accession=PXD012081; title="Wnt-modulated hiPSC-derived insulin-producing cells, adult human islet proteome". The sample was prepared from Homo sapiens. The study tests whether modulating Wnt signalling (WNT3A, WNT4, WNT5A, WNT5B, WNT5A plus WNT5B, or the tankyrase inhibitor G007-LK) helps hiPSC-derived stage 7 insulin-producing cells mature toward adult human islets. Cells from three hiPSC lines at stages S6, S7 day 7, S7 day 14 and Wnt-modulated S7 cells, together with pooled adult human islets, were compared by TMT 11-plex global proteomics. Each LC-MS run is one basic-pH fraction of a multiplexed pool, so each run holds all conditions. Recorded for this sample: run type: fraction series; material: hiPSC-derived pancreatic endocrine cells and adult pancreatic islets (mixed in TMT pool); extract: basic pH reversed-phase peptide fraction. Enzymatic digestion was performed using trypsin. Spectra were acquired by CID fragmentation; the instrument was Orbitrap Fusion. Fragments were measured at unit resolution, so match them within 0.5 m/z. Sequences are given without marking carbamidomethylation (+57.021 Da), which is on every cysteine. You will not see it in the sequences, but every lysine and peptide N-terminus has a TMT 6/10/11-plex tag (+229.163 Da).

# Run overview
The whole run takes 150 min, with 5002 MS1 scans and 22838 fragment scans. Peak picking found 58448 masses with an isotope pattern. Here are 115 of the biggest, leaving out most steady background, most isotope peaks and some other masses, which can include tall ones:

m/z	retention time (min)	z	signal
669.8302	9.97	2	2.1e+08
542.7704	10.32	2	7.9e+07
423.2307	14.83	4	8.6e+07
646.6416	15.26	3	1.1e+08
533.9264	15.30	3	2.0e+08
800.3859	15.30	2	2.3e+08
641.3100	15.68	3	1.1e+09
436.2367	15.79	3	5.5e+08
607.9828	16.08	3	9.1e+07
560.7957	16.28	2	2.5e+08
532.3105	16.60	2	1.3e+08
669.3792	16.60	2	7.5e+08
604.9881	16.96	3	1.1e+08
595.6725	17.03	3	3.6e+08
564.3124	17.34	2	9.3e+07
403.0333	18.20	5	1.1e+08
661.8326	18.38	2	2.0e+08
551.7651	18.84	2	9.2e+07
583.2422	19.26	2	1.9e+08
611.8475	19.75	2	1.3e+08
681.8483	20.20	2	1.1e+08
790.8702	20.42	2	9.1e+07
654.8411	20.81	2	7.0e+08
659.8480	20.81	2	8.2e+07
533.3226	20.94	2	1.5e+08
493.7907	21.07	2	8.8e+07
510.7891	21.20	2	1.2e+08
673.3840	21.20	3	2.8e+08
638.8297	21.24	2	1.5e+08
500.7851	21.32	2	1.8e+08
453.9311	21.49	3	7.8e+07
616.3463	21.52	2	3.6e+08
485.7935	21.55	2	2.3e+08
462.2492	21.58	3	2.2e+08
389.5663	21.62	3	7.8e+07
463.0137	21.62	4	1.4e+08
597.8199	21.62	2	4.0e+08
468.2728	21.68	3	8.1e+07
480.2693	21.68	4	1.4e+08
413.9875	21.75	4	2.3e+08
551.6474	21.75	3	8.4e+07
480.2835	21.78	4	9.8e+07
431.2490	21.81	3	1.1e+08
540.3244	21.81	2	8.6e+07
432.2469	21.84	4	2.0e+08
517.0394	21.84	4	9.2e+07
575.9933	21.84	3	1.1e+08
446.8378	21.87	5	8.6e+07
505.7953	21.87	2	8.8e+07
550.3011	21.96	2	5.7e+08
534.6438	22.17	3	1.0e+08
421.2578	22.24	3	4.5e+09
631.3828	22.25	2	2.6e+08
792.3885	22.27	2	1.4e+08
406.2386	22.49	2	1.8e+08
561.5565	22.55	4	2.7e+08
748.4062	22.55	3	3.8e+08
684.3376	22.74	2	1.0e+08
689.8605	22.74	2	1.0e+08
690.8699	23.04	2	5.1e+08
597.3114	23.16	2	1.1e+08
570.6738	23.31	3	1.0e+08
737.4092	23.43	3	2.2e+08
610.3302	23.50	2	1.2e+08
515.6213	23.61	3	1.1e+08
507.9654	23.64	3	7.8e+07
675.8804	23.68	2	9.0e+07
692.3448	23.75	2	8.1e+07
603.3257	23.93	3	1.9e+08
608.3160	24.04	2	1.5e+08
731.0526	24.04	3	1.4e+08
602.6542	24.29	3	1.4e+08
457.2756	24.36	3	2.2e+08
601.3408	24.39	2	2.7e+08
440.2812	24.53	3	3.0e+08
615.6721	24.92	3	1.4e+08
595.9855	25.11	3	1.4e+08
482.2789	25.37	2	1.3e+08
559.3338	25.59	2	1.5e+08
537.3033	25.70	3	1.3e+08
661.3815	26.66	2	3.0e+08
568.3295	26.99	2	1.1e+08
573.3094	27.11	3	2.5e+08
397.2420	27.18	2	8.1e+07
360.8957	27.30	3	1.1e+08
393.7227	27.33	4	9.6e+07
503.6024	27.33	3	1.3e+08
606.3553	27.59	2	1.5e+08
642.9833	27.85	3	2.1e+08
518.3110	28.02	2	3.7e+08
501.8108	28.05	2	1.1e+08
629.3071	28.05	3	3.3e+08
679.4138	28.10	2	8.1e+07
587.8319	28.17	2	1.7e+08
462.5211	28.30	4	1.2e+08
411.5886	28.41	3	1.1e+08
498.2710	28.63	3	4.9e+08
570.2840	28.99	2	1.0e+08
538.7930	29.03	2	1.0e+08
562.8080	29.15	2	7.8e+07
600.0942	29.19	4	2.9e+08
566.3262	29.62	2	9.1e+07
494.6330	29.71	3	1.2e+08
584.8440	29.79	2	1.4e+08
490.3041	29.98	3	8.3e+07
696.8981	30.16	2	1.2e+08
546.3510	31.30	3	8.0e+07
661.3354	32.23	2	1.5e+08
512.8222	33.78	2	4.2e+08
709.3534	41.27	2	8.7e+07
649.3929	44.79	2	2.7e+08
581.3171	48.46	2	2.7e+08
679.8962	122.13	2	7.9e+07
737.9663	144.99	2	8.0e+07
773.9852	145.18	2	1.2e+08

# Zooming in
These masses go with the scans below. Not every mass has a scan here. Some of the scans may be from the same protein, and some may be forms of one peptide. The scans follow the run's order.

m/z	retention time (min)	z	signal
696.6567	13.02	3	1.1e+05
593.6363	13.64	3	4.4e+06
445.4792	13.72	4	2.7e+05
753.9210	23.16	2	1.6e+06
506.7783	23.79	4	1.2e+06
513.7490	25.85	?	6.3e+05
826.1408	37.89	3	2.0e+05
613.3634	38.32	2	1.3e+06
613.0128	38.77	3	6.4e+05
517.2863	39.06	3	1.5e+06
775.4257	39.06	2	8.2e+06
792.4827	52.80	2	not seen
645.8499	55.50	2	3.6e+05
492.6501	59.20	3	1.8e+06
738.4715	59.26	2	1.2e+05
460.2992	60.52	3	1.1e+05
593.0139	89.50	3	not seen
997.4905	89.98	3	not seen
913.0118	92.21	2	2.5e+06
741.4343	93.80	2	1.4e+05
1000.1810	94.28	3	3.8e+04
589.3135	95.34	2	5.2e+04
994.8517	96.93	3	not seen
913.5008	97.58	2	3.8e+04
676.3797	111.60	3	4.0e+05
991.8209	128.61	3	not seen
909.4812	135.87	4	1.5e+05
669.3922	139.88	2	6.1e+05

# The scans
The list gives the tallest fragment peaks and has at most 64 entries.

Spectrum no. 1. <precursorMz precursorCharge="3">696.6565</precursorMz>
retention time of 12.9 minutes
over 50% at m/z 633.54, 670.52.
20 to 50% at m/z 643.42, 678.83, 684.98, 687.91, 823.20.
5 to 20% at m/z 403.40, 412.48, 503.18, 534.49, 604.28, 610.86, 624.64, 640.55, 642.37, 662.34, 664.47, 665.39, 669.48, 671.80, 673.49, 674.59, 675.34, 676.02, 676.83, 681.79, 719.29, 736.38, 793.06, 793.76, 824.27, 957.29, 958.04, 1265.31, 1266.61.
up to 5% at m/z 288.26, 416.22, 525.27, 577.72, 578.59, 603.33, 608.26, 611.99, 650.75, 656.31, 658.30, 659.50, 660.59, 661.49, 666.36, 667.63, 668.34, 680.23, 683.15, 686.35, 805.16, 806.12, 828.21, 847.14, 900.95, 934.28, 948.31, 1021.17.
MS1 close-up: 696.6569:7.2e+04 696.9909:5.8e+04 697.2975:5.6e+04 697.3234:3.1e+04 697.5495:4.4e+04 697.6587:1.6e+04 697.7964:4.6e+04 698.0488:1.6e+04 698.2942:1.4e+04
Candidates:
- SGSM[Oxidation]QSPM[Oxidation]SSQDTSQLR - 99%
Protein: von Willebrand factor A domain-containing protein 5A (VWA5A, O00534)
Fragment matches: 288.26 [y2], 416.22 [y3], 503.18 [y4], 577.72 [b9²⁺], 604.28 [y5], 608.26 [b4], 624.64 [y11-NH3²⁺ or y11-H2O²⁺], 633.54 [y11²⁺], 676.83 [y12²⁺], 684.98 [b11²⁺], 736.38 [b5], 823.20 [b6], 824.27 [b6 13C], 934.28 [y8], 957.29 [b16²⁺], 1265.31 [y11]

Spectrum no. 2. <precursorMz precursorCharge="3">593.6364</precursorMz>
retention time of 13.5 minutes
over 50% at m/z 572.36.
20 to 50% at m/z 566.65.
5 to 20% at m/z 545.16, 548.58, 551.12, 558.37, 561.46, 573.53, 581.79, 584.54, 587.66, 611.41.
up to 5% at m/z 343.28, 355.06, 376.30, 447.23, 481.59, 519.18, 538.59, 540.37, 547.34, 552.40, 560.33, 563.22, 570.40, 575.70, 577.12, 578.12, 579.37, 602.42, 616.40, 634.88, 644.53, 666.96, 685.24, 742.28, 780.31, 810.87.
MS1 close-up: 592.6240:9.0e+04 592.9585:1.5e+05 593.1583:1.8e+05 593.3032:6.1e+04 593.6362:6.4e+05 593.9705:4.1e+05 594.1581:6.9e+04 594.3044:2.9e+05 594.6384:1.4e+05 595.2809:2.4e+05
Candidates:
- VNDAM[Oxidation]NM[Oxidation]GHTAK - 99%
Protein: Ubiquinone biosynthesis protein COQ9, mitochondrial (COQ9, O75208)
Fragment matches: 447.23 [y2], 548.58 [y3], 558.37 [b3], 616.40 [b9²⁺], 666.96 [b10²⁺]

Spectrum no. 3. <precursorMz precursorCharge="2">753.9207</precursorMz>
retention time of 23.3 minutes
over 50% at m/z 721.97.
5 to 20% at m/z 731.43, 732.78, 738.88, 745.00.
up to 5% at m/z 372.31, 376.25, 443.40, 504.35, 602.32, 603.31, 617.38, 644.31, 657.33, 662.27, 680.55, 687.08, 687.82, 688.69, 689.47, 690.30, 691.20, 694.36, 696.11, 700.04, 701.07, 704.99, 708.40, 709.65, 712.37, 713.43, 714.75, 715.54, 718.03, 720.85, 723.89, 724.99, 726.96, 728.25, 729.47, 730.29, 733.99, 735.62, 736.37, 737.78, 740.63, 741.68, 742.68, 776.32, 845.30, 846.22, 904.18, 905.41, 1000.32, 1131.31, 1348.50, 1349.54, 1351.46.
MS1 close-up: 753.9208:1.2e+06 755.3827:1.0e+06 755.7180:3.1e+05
Candidates:
- AAAM[Oxidation]AN[Deamidated]NLQK - 70%
- another sequence or form - 30%
Protein: RNA-binding protein 39 (RBM39, Q14498), if the peptide is right
Fragment matches: 713.43 [y4-H2O], 731.43 [y4], 745.00 [prec-H2O²⁺], 776.32 [b6]

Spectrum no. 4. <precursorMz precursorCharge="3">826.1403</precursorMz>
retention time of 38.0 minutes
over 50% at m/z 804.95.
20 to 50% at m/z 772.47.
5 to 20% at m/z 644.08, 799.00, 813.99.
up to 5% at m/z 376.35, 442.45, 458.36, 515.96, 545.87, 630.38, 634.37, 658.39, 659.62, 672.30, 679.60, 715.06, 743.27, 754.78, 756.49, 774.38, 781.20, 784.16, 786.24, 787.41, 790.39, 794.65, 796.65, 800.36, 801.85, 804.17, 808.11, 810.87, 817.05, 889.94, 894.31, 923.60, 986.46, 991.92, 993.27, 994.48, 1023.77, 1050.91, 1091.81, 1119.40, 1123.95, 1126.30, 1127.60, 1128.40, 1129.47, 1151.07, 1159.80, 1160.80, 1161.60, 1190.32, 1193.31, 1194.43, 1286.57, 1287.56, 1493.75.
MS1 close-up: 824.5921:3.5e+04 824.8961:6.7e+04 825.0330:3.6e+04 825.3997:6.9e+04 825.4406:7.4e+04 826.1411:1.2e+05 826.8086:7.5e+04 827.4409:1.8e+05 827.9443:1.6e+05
Candidates:
- TVNQQTM[Oxidation]AAPVVKEEK - 90%
Protein: Protein PRRC2C (PRRC2C, Q9Y520)
Fragment matches: 644.08 [y7²⁺], 679.60 [y8²⁺], 715.06 [y9²⁺], 772.47 [a5], 1286.57 [y7]

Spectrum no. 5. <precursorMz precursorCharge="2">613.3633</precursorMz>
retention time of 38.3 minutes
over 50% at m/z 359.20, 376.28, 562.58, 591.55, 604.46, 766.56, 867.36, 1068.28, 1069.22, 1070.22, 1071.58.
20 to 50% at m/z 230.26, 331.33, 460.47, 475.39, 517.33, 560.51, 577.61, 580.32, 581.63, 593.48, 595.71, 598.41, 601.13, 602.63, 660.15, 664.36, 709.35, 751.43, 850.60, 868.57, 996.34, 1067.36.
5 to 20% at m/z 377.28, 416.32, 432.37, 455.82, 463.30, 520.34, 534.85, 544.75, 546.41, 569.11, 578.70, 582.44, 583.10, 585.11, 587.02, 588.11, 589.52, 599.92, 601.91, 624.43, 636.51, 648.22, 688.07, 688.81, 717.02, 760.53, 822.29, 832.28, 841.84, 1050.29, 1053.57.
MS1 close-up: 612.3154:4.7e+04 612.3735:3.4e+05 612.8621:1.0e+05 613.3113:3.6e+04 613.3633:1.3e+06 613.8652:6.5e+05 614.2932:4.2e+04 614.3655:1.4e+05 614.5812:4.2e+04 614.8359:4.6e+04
Candidates:
- ETGFSVK - 99%
Protein: Tyrosine-protein phosphatase non-receptor type 2 (PTPN2, P17706)
Fragment matches: 331.33 [a1], 359.20 [b1], 376.28 [y1], 377.28 [y1 13C], 432.37 [a2], 460.47 [b2], 475.39 [y2], 517.33 [b3], 562.58 [y3], 604.46 [prec-H2O²⁺], 664.36 [b4], 709.35 [y4], 751.43 [b5], 766.56 [y5], 850.60 [b6], 867.36 [y6]

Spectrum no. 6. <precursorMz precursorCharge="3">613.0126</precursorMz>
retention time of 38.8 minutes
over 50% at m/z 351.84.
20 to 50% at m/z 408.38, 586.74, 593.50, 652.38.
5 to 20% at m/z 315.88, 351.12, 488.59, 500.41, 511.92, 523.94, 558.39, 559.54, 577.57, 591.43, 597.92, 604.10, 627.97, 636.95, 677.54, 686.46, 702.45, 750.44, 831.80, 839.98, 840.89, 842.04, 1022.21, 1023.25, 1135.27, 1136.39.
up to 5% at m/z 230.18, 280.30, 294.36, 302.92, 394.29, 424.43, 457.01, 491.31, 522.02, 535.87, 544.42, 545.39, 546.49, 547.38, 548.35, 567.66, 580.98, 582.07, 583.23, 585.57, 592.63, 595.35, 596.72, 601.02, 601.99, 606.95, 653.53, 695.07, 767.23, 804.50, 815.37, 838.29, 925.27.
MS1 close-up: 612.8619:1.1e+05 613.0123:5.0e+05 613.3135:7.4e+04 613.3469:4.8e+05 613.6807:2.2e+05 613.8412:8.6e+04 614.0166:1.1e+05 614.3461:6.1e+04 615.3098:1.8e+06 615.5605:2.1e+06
Candidates:
- KDLPSADSVQYR - 99%
Protein: Nuclear pore complex protein Nup205 (NUP205, Q92621)
Fragment matches: 351.84 [b2²⁺], 408.38 [b3²⁺], 535.87 [b6²⁺], 559.54 [y10-NH3²⁺ or y10-H2O²⁺], 593.50 [b7²⁺], 636.95 [b8²⁺], 652.38 [y5], 653.53 [y5 13C], 702.45 [b2], 750.44 [b10²⁺], 767.23 [y6], 815.37 [b3], 831.80 [b11²⁺], 838.29 [y7], 925.27 [y8], 1022.21 [y9], 1023.25 [y9 13C], 1135.27 [y10], 1136.39 [y10 13C]

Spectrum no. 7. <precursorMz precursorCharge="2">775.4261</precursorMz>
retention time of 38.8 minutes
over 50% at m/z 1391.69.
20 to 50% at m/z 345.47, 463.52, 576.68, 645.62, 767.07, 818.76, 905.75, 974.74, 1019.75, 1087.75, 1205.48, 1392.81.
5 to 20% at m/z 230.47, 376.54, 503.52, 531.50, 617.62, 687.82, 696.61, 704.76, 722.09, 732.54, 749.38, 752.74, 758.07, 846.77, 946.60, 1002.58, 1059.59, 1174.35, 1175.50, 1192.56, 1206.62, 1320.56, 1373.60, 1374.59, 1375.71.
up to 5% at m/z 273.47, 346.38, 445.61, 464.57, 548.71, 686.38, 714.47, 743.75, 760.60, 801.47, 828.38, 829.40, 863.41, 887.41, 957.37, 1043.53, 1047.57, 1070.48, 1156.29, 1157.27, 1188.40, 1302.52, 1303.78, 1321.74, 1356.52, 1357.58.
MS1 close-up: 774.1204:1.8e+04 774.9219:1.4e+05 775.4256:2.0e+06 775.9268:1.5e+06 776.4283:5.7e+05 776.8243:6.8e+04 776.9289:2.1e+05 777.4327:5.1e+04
Candidates:
- DWNSNQISK - 99%
Protein: Chymotrypsin-like elastase family member 2A (CELA2A, P08217)
Fragment matches: 345.47 [b1], 376.54 [y1], 445.61 [y2-H2O], 463.52 [y2], 464.57 [y2 13C], 503.52 [a2], 531.50 [b2], 576.68 [y3], 617.62 [a3], 645.62 [b3], 704.76 [y4], 732.54 [b4], 818.76 [y5], 846.77 [b5], 905.75 [y6], 974.74 [b6], 1019.75 [y7], 1087.75 [b7]

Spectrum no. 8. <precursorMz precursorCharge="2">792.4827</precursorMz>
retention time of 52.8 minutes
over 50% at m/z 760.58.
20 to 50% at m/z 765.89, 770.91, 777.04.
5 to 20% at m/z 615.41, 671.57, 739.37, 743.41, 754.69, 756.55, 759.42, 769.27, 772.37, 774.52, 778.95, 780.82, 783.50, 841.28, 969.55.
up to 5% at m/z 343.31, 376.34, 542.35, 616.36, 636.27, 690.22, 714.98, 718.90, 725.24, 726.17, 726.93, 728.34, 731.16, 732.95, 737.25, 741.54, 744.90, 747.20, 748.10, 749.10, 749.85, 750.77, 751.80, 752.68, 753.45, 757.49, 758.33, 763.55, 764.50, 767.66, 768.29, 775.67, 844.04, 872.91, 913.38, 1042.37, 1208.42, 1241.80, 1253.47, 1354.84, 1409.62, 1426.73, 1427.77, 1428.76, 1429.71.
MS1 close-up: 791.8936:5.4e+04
Candidates:
- LAQEGLQPAAK - 90%
Protein: Nesprin-3 (SYNE3, Q6ZMZ3)
Fragment matches: 343.31 [b1], 376.34 [y1], 542.35 [b3], 615.41 [y4], 616.36 [y4 13C], 728.34 [b5], 743.41 [y5], 783.50 [prec-H2O²⁺], 841.28 [b6], 969.55 [b7], 1241.80 [y10]

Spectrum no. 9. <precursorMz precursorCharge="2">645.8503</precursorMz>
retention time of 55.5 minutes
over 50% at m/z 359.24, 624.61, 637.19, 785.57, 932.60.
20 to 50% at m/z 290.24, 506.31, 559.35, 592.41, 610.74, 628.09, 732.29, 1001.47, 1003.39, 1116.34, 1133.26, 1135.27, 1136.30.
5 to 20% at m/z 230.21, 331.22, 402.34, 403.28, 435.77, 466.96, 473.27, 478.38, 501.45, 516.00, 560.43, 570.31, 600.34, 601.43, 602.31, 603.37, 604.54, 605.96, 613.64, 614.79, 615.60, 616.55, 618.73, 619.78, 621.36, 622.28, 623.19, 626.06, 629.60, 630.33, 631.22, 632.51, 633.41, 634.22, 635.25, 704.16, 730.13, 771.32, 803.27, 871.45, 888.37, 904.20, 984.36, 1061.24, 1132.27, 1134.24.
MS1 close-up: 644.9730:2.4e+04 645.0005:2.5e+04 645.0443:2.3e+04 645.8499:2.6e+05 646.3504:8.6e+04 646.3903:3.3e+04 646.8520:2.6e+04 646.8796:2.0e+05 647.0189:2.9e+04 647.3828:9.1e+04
Candidates:
- EFPEAEALR - 90%
Protein: TBC1 domain family member 16 (TBC1D16, Q8TBP0)
Fragment matches: 331.22 [a1], 359.24 [y3 or b1], 466.96 [y8²⁺], 478.38 [a2], 506.31 [b2], 559.35 [y5], 560.43 [y5 13C], 603.37 [b3], 637.19 [prec-H2O²⁺], 732.29 [b4], 785.57 [y7], 803.27 [b5], 932.60 [y8], 1003.39 [b7]

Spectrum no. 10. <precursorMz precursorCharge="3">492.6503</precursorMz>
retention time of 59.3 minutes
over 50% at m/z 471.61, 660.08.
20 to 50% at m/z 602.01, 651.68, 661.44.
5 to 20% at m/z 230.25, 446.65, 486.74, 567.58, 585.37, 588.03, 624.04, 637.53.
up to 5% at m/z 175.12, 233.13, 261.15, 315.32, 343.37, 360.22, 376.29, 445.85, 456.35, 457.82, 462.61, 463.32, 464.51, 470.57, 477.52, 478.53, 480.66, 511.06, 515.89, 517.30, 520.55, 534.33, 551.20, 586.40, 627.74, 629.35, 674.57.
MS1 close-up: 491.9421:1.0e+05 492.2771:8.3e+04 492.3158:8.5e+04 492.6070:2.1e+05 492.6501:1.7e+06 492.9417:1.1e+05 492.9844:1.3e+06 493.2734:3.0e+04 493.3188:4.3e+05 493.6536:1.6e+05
Candidates:
- LLEKPYVR - 99%
Protein: Protein PRRC2C (PRRC2C, Q9Y520)
Fragment matches: 175.12 [y1], 315.32 [a1], 343.37 [b1], 446.65 [y5²⁺], 456.35 [b2], 471.61 [b4²⁺], 486.74 [prec-H2O³⁺], 511.06 [y6²⁺], 534.33 [y4], 567.58 [y7²⁺], 585.37 [b3], 586.40 [b3 13C], 602.01 [b6²⁺], 651.68 [b7²⁺]

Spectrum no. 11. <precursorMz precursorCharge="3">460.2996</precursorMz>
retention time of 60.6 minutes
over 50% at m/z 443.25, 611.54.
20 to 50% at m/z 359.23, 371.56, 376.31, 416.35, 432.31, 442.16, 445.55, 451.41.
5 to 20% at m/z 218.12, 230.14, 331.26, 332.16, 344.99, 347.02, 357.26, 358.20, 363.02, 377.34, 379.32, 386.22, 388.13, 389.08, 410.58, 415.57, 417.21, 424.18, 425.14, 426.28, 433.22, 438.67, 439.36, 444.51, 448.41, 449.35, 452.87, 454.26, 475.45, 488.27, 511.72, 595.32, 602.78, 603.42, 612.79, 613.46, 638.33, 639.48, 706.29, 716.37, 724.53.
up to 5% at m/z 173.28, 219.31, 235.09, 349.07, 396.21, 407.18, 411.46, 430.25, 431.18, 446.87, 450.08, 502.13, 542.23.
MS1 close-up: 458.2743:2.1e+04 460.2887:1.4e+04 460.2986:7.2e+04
Candidates:
- RLLEYVK - 98%
Protein: General transcription and DNA repair factor IIH helicase subunit XPD (ERCC2, P18074)
Fragment matches: 358.20 [a1 or y1-H2O], 371.56 [b4²⁺], 376.31 [y1], 377.34 [y1 13C], 386.22 [b1], 452.87 [b5²⁺], 475.45 [y2], 638.33 [y3], 639.48 [y3 13C]

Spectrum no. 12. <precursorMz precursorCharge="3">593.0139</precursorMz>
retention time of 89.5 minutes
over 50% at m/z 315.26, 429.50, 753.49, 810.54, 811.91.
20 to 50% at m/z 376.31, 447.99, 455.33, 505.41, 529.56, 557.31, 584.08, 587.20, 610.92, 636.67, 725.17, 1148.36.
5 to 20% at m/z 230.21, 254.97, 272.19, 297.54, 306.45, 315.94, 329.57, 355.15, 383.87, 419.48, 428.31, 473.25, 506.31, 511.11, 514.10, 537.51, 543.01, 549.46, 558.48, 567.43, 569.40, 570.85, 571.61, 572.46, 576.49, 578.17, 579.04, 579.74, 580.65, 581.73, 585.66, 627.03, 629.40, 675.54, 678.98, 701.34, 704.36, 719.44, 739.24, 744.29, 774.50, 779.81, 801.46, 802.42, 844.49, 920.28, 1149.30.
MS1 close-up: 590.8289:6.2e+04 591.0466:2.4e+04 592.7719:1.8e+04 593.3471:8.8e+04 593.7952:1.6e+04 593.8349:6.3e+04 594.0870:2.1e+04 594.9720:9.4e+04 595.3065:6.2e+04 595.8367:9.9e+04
Candidates:
- VVEFSELDKPR - 99%
Protein: Nucleolar MIF4G domain-containing protein 1 (NOM1, Q5C9Z4)
Fragment matches: 254.97 [y2-NH3], 272.19 [y2], 315.26 [y3²⁺], 329.57 [y6³⁺], 428.31 [b2], 429.50 [y5²⁺], 537.51 [y7²⁺], 557.31 [b3], 558.48 [b3 13C], 587.20 [prec-H2O³⁺], 610.92 [y8²⁺], 629.40 [y3], 675.54 [y9²⁺], 704.36 [b4], 725.17 [y10²⁺], 744.29 [y4], 753.49 [b9²⁺], 920.28 [b6], 1148.36 [b8], 1149.30 [b8 13C]

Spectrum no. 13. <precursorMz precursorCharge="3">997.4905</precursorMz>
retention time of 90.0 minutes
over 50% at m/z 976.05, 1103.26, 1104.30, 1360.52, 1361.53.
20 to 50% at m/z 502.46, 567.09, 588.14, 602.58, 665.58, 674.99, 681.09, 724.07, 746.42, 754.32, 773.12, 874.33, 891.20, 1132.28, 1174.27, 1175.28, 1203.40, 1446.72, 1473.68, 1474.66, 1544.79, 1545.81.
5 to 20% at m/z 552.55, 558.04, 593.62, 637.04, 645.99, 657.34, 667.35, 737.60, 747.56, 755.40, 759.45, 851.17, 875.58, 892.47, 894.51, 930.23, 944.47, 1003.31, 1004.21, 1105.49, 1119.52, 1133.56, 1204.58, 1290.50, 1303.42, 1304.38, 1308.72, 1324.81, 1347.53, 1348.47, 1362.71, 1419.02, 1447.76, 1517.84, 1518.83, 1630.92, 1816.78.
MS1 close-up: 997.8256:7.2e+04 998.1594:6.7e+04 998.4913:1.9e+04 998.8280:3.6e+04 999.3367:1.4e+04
Candidates:
- LTGSSAQEEASGVALGEAPDHSYESLR - 99%
Protein: Delta(3,5)-Delta(2,4)-dienoyl-CoA isomerase, mitochondrial (ECH1, Q13011)
Fragment matches: 588.14 [b4], 667.35 [y5], 724.07 [b13²⁺], 737.60 [y13²⁺], 746.42 [b6], 747.56 [b6 13C], 754.32 [y6], 755.40 [y6 13C], 759.45 [b14²⁺], 851.17 [y16²⁺], 874.33 [b7], 891.20 [y7], 894.51 [y17²⁺], 930.23 [y18²⁺], 944.47 [b18²⁺], 1003.31 [b8], 1004.21 [b8 13C], 1103.26 [y9], 1104.30 [y9 13C], 1132.28 [b9], 1174.27 [y10], 1175.28 [y10 13C], 1203.40 [b10], 1204.58 [b10 13C], 1290.50 [b11], 1303.42 [y11], 1304.38 [y11 13C], 1308.72 [b24²⁺], 1324.81 [y26²⁺], 1347.53 [b12], 1348.47 [b12 13C], 1360.52 [y12], 1361.53 [y12 13C], 1446.72 [b13], 1447.76 [b13 13C], 1473.68 [y13], 1474.66 [y13 13C], 1630.92 [b15], 1816.78 [b17]

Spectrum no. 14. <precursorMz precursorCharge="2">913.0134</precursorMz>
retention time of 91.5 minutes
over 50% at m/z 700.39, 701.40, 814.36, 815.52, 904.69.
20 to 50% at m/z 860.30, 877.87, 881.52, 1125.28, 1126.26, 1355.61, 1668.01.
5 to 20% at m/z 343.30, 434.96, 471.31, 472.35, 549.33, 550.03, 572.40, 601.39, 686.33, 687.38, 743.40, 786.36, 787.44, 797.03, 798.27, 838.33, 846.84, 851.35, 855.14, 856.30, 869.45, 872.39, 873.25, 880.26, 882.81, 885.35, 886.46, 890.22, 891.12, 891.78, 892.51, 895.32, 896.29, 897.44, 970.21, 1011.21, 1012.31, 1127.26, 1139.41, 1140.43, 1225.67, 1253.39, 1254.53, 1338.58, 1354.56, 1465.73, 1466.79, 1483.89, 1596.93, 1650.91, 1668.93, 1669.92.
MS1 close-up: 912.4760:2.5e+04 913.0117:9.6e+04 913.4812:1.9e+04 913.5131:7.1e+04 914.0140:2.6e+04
Candidates:
- LQTNGAVPDVLQQGR - 98%
Protein: Chymotrypsin-like elastase family member 2A (CELA2A, P08217)
Fragment matches: 343.30 [b1], 471.31 [b2], 572.40 [b3], 601.39 [y5], 686.33 [b4], 687.38 [b4 13C], 700.39 [y6], 743.40 [b5], 786.36 [a6], 814.36 [b6], 895.32 [b7-H2O or y8-NH3], 1139.41 [y11], 1354.56 [y13], 1650.91 [b14]

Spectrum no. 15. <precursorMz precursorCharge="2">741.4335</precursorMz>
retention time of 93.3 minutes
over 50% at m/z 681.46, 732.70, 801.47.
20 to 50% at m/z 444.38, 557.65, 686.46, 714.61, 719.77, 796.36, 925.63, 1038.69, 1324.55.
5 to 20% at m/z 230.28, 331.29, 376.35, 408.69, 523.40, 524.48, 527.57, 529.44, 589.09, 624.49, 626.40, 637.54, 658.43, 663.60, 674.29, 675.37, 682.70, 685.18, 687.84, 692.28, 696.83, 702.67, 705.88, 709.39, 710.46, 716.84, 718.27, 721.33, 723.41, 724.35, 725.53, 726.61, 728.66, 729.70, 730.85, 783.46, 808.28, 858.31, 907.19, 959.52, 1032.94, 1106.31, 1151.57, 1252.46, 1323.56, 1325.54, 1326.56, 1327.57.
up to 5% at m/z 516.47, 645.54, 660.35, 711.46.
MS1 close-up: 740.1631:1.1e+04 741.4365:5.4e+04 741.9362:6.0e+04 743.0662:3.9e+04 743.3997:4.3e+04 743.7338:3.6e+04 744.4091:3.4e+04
Candidates:
- TLLEDGTFK - 99%
Protein: NmrA-like family domain-containing protein 1 (NMRAL1, Q9HBL8)
Fragment matches: 331.29 [b1], 376.35 [y1], 444.38 [b2], 523.40 [y2], 524.48 [y2 13C], 529.44 [a3], 624.49 [y3], 658.43 [a4], 681.46 [y4], 686.46 [b4], 732.70 [prec-H2O²⁺], 783.46 [b5-H2O], 796.36 [y5], 801.47 [b5], 925.63 [y6], 959.52 [b7], 1038.69 [y7], 1151.57 [y8]

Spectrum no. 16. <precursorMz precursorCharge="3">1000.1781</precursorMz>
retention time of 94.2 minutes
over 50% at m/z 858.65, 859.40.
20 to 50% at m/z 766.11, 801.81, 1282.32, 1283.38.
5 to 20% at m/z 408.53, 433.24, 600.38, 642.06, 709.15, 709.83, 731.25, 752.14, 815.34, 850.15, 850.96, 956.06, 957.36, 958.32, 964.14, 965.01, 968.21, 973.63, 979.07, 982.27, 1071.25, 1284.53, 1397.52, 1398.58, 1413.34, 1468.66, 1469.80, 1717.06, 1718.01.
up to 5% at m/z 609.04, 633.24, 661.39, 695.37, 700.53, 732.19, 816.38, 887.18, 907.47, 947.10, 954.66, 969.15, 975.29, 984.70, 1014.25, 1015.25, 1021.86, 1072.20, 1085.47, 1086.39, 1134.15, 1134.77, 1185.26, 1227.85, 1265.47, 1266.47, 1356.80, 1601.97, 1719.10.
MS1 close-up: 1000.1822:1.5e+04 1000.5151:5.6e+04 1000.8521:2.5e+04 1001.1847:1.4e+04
Candidates:
- KIDAAQNW[Dioxidation]LADPNGGPEGEEQIR - 90%
Protein: Vinculin (VCL, P18206)
Fragment matches: 408.53 [b3²⁺], 600.38 [b7²⁺], 642.06 [y12²⁺], 709.83 [b8²⁺], 731.25 [y6], 732.19 [y6 13C], 766.11 [b9²⁺], 801.81 [b10²⁺], 815.34 [b3], 816.38 [b3 13C], 850.15 [b11-H2O²⁺], 859.40 [b11²⁺], 907.47 [b12²⁺], 957.36 [y8 or y17²⁺], 965.01 [b13²⁺], 1014.25 [y9], 1015.25 [y9 13C], 1071.25 [y10], 1072.20 [y10 13C], 1085.47 [b6], 1185.26 [y11], 1265.47 [y12-NH3], 1266.47 [y12-NH3 13C], 1282.32 [y12], 1283.38 [y12 13C], 1397.52 [y13], 1398.58 [y13 13C], 1468.66 [y14], 1469.80 [y14 13C], 1717.06 [b11], 1718.01 [b11 13C]

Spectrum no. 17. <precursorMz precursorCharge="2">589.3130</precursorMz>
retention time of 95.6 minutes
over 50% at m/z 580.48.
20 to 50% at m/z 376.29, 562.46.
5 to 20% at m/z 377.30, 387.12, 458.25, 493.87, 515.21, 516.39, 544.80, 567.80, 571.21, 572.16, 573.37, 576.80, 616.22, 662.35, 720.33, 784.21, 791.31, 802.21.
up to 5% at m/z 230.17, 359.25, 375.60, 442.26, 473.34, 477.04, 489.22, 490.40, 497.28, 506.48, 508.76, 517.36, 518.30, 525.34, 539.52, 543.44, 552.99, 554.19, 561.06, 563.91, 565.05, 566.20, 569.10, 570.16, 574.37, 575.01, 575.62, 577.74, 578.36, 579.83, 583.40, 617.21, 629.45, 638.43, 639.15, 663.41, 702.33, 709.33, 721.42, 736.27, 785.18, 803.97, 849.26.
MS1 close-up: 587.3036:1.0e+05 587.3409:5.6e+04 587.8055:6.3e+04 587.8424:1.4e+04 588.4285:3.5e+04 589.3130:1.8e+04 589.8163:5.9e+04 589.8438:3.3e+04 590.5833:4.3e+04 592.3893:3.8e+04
Candidates: no peptide assigned

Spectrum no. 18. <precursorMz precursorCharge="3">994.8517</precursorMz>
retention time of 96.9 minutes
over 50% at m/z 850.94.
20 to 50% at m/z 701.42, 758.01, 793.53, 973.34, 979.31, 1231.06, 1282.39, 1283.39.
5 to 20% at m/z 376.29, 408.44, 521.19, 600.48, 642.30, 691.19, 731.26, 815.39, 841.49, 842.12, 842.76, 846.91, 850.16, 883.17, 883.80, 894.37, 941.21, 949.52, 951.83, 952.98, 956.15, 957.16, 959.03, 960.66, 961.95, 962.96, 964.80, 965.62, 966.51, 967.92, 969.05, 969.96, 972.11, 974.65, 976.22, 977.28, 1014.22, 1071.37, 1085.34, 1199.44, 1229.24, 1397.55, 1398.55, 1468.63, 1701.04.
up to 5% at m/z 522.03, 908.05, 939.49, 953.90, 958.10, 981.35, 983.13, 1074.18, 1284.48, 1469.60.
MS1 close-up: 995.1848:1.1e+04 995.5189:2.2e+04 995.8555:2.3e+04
Compared with scan 16, this peptide measures about 15.98 Da lighter. Shared peaks include that scan's b6, b7²⁺, y6, y9, y10, y12, y13 and y14. Moved by the same mass, divided by the ion's charge: that scan's b8²⁺ to 701.42, b9²⁺ to 758.01, b10²⁺ to 793.53, b11²⁺ to 850.94.
Candidates:
- KIDAAQNW[Oxidation]LADPNGGPEGEEQIR - 90%
Protein: Vinculin (VCL, P18206)
Fragment matches: 408.44 [b3²⁺], 600.48 [b7²⁺], 701.42 [b8²⁺], 731.26 [y6], 758.01 [b9²⁺], 793.53 [b10²⁺], 815.39 [b3], 850.94 [b11²⁺], 883.17 [y16-H2O²⁺], 949.52 [y17²⁺], 957.16 [y8], 958.10 [y8 13C], 976.22 [b14-H2O²⁺ or b14-NH3²⁺], 1014.22 [y9], 1071.37 [y10], 1085.34 [b6], 1199.44 [b7], 1282.39 [y12], 1283.39 [y12 13C], 1397.55 [y13], 1398.55 [y13 13C], 1468.63 [y14], 1469.60 [y14 13C]

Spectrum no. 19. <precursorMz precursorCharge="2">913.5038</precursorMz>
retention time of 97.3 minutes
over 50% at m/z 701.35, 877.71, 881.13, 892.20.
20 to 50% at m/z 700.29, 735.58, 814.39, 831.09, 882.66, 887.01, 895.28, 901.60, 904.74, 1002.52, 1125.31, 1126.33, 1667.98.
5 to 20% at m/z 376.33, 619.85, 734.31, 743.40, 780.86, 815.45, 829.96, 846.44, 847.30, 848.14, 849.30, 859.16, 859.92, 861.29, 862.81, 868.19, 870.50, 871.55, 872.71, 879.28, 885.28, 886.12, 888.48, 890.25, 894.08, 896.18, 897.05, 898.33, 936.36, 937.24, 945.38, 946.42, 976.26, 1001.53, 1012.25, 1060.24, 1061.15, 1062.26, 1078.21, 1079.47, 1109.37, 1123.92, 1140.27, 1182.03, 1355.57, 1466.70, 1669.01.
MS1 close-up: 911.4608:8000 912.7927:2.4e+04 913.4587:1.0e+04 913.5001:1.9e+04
Candidates: no reliable match

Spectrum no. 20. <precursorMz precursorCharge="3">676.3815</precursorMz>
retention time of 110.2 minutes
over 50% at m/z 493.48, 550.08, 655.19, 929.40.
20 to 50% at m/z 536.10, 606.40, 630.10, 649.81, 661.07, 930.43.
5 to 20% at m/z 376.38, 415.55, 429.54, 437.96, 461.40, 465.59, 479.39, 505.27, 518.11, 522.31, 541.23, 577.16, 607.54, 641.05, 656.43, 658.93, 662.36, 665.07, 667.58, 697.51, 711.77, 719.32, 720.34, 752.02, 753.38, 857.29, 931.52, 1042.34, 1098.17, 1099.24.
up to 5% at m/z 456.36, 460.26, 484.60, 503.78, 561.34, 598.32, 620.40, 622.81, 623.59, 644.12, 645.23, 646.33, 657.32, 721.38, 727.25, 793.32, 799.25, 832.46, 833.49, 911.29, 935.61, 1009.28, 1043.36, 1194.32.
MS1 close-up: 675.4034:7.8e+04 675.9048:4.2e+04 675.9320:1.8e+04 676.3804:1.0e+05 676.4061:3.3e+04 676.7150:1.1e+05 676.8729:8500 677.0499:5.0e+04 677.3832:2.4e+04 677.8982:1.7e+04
Candidates:
- DDM[Oxidation]IHQLPLLTEK - 99%
Protein: Nuclear pore complex protein Nup205 (NUP205, Q92621)
Fragment matches: 376.38 [y1], 429.54 [b5²⁺], 460.26 [b2], 465.59 [y6²⁺], 493.48 [b6²⁺], 505.27 [y2], 550.08 [b7²⁺], 598.32 [b8²⁺], 606.40 [y3], 607.54 [y3 13C], 655.19 [b9²⁺], 711.77 [b10²⁺], 719.32 [y4], 832.46 [y5], 833.49 [y5 13C], 857.29 [b5], 929.40 [y6], 930.43 [y6 13C]

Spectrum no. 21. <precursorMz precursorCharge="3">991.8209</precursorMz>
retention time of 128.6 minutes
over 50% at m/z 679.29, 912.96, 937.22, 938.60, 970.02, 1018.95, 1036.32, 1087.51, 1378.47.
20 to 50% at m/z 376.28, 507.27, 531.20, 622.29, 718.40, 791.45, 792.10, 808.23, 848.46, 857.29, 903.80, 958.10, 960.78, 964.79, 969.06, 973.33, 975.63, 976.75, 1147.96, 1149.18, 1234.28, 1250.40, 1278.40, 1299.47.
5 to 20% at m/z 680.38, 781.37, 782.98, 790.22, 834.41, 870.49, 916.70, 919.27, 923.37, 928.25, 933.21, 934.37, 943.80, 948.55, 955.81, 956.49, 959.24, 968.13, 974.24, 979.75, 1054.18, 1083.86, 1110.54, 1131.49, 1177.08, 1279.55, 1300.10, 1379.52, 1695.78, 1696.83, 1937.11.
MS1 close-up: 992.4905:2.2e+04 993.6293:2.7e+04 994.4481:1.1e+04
Candidates:
- SVDPTQTEYQGM[Oxidation]IEIVEEGDMK - 99%
Protein: Cold shock domain-containing protein E1 (CSDE1, O75534)
Fragment matches: 376.28 [y1], 507.27 [y2], 531.20 [b3], 622.29 [y3], 679.29 [y4], 680.38 [y4 13C], 718.40 [b11²⁺], 782.98 [b12-H2O²⁺], 790.22 [y5-H2O], 792.10 [b12²⁺], 808.23 [y5], 848.46 [b13²⁺], 857.29 [b6], 903.80 [b14-H2O²⁺], 912.96 [b14²⁺], 919.27 [y6-H2O], 937.22 [y6], 943.80 [y14²⁺], 958.10 [b7], 959.24 [b7 13C], 969.06 [b15²⁺], 1018.95 [b16²⁺], 1036.32 [y7], 1083.86 [b17²⁺], 1087.51 [b8], 1131.49 [y8-H2O], 1147.96 [b18²⁺], 1234.28 [b20²⁺], 1250.40 [b9], 1278.40 [y9], 1299.47 [b21²⁺], 1378.47 [b10], 1379.52 [b10 13C], 1695.78 [b13], 1696.83 [b13 13C]

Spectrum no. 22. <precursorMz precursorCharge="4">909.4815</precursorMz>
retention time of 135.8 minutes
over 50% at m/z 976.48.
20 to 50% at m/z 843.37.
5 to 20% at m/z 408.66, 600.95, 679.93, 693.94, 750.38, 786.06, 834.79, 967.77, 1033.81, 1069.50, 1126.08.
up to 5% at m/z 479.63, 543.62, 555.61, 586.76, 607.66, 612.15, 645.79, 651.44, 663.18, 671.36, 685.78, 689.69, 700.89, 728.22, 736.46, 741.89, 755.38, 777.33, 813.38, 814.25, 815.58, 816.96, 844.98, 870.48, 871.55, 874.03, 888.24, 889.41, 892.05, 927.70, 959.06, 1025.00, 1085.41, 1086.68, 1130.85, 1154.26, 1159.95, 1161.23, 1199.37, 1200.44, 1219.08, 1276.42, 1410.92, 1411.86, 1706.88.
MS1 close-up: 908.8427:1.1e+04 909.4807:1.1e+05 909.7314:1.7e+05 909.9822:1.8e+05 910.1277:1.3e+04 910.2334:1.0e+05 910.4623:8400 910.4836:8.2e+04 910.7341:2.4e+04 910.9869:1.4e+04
Candidates:
- KIDAAQNWLADPNGGPEGEEQIRGALAEAR - 99%
Protein: Vinculin (VCL, P18206)
Fragment matches: 408.66 [b3²⁺], 543.62 [b6²⁺], 750.38 [b9²⁺], 813.38 [y15²⁺], 815.58 [b3], 843.37 [y8], 870.48 [y17²⁺], 927.70 [y18²⁺], 976.48 [y19²⁺], 1033.81 [y20²⁺], 1069.50 [y21²⁺], 1130.85 [b28³⁺], 1219.08 [y23²⁺], 1276.42 [b20²⁺]

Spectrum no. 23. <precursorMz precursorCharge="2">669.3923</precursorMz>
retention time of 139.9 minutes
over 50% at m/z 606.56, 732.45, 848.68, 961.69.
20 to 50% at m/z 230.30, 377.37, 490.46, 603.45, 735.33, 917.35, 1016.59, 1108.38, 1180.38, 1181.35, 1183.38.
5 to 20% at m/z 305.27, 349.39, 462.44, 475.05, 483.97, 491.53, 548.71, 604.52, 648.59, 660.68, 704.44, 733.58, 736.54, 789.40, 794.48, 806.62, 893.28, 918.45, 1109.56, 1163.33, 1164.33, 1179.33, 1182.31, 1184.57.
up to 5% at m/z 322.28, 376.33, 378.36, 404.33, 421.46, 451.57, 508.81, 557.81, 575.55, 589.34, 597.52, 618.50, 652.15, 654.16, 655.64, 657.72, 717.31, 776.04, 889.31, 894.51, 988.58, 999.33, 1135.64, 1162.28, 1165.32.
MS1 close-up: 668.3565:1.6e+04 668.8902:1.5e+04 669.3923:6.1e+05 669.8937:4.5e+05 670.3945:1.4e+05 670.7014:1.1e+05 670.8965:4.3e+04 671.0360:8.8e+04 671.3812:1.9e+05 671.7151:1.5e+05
Candidates:
- FLLEGQVFR - 99%
Protein: Probable ATP-dependent RNA helicase DHX37 (DHX37, Q8IY37)
Fragment matches: 305.27 [y2-NH3], 322.28 [y2], 349.39 [a1], 377.37 [b1], 378.36 [b1 13C], 404.33 [y3-NH3], 421.46 [y3], 462.44 [a2], 490.46 [b2], 491.53 [b2 13C], 575.55 [a3], 589.34 [y5-NH3], 603.45 [b3], 604.52 [b3 13C], 606.56 [y5], 660.68 [prec-H2O²⁺], 704.44 [a4], 717.31 [y6-H2O], 732.45 [b4], 733.58 [b4 13C], 735.33 [y6], 789.40 [b5], 848.68 [y7], 917.35 [b6], 918.45 [b6 13C], 961.69 [y8], 988.58 [a7], 1016.59 [b7]

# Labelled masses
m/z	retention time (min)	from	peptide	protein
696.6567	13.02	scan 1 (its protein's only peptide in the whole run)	SGSM[Oxidation]QSPM[Oxidation]SSQDTSQLR	VWA5A (rests on one peptide)
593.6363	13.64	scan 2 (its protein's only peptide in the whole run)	VNDAM[Oxidation]NM[Oxidation]GHTAK	COQ9 (rests on one peptide)
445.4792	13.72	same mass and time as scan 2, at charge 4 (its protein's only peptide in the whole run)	VNDAM[Oxidation]NM[Oxidation]GHTAK	COQ9 (rests on one peptide)
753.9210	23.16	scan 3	AAAM[Oxidation]AN[Deamidated]NLQK (uncertain)	RBM39, if the peptide is right
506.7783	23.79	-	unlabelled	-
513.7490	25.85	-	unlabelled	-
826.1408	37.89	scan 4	TVNQQTM[Oxidation]AAPVVKEEK	PRRC2C
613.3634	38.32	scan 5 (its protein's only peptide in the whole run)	ETGFSVK	PTPN2 (rests on one peptide)
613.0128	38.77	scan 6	KDLPSADSVQYR	NUP205
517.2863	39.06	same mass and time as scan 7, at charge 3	DWNSNQISK	CELA2A
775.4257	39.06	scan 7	DWNSNQISK	CELA2A
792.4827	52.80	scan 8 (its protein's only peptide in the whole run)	LAQEGLQPAAK	SYNE3 (rests on one peptide)
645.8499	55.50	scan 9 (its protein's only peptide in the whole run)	EFPEAEALR	TBC1D16 (rests on one peptide)
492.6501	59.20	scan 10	LLEKPYVR	PRRC2C
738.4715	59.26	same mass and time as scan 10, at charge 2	LLEKPYVR	PRRC2C
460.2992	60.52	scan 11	RLLEYVK	ERCC2
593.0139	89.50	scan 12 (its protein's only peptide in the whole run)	VVEFSELDKPR	NOM1 (rests on one peptide)
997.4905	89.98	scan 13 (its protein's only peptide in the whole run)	LTGSSAQEEASGVALGEAPDHSYESLR	ECH1 (rests on one peptide)
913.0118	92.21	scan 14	LQTNGAVPDVLQQGR	CELA2A
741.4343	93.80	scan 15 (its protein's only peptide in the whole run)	TLLEDGTFK	NMRAL1 (rests on one peptide)
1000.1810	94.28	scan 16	KIDAAQNW[Dioxidation]LADPNGGPEGEEQIR	VCL
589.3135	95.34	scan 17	unlabelled	-
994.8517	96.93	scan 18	KIDAAQNW[Oxidation]LADPNGGPEGEEQIR	VCL
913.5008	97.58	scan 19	unlabelled	-
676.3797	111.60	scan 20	DDM[Oxidation]IHQLPLLTEK	NUP205
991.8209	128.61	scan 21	SVDPTQTEYQGM[Oxidation]IEIVEEGDMK	CSDE1
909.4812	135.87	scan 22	KIDAAQNWLADPNGGPEGEEQIRGALAEAR	VCL
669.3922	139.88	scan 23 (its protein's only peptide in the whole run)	FLLEGQVFR	DHX37 (rests on one peptide)

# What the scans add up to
- Scans 4 and 10: 2 peptides of Protein PRRC2C (PRRC2C, Q9Y520). These scans cover residues 1121-1136 and 1317-1324 of its 2896 residues.
- Scans 6 and 20: 2 peptides of Nuclear pore complex protein Nup205 (NUP205, Q92621). These scans cover residues 292-304 and 571-582 of its 2012 residues.
- Scans 7 and 14: 2 peptides of Chymotrypsin-like elastase family member 2A (CELA2A, P08217). These scans cover residues 110-118 and 163-177 of its 269 residues.
- Scans 16, 18 and 22: 2 peptides of Vinculin (VCL, P18206). These scans cover residues 387-416 of its 1134 residues.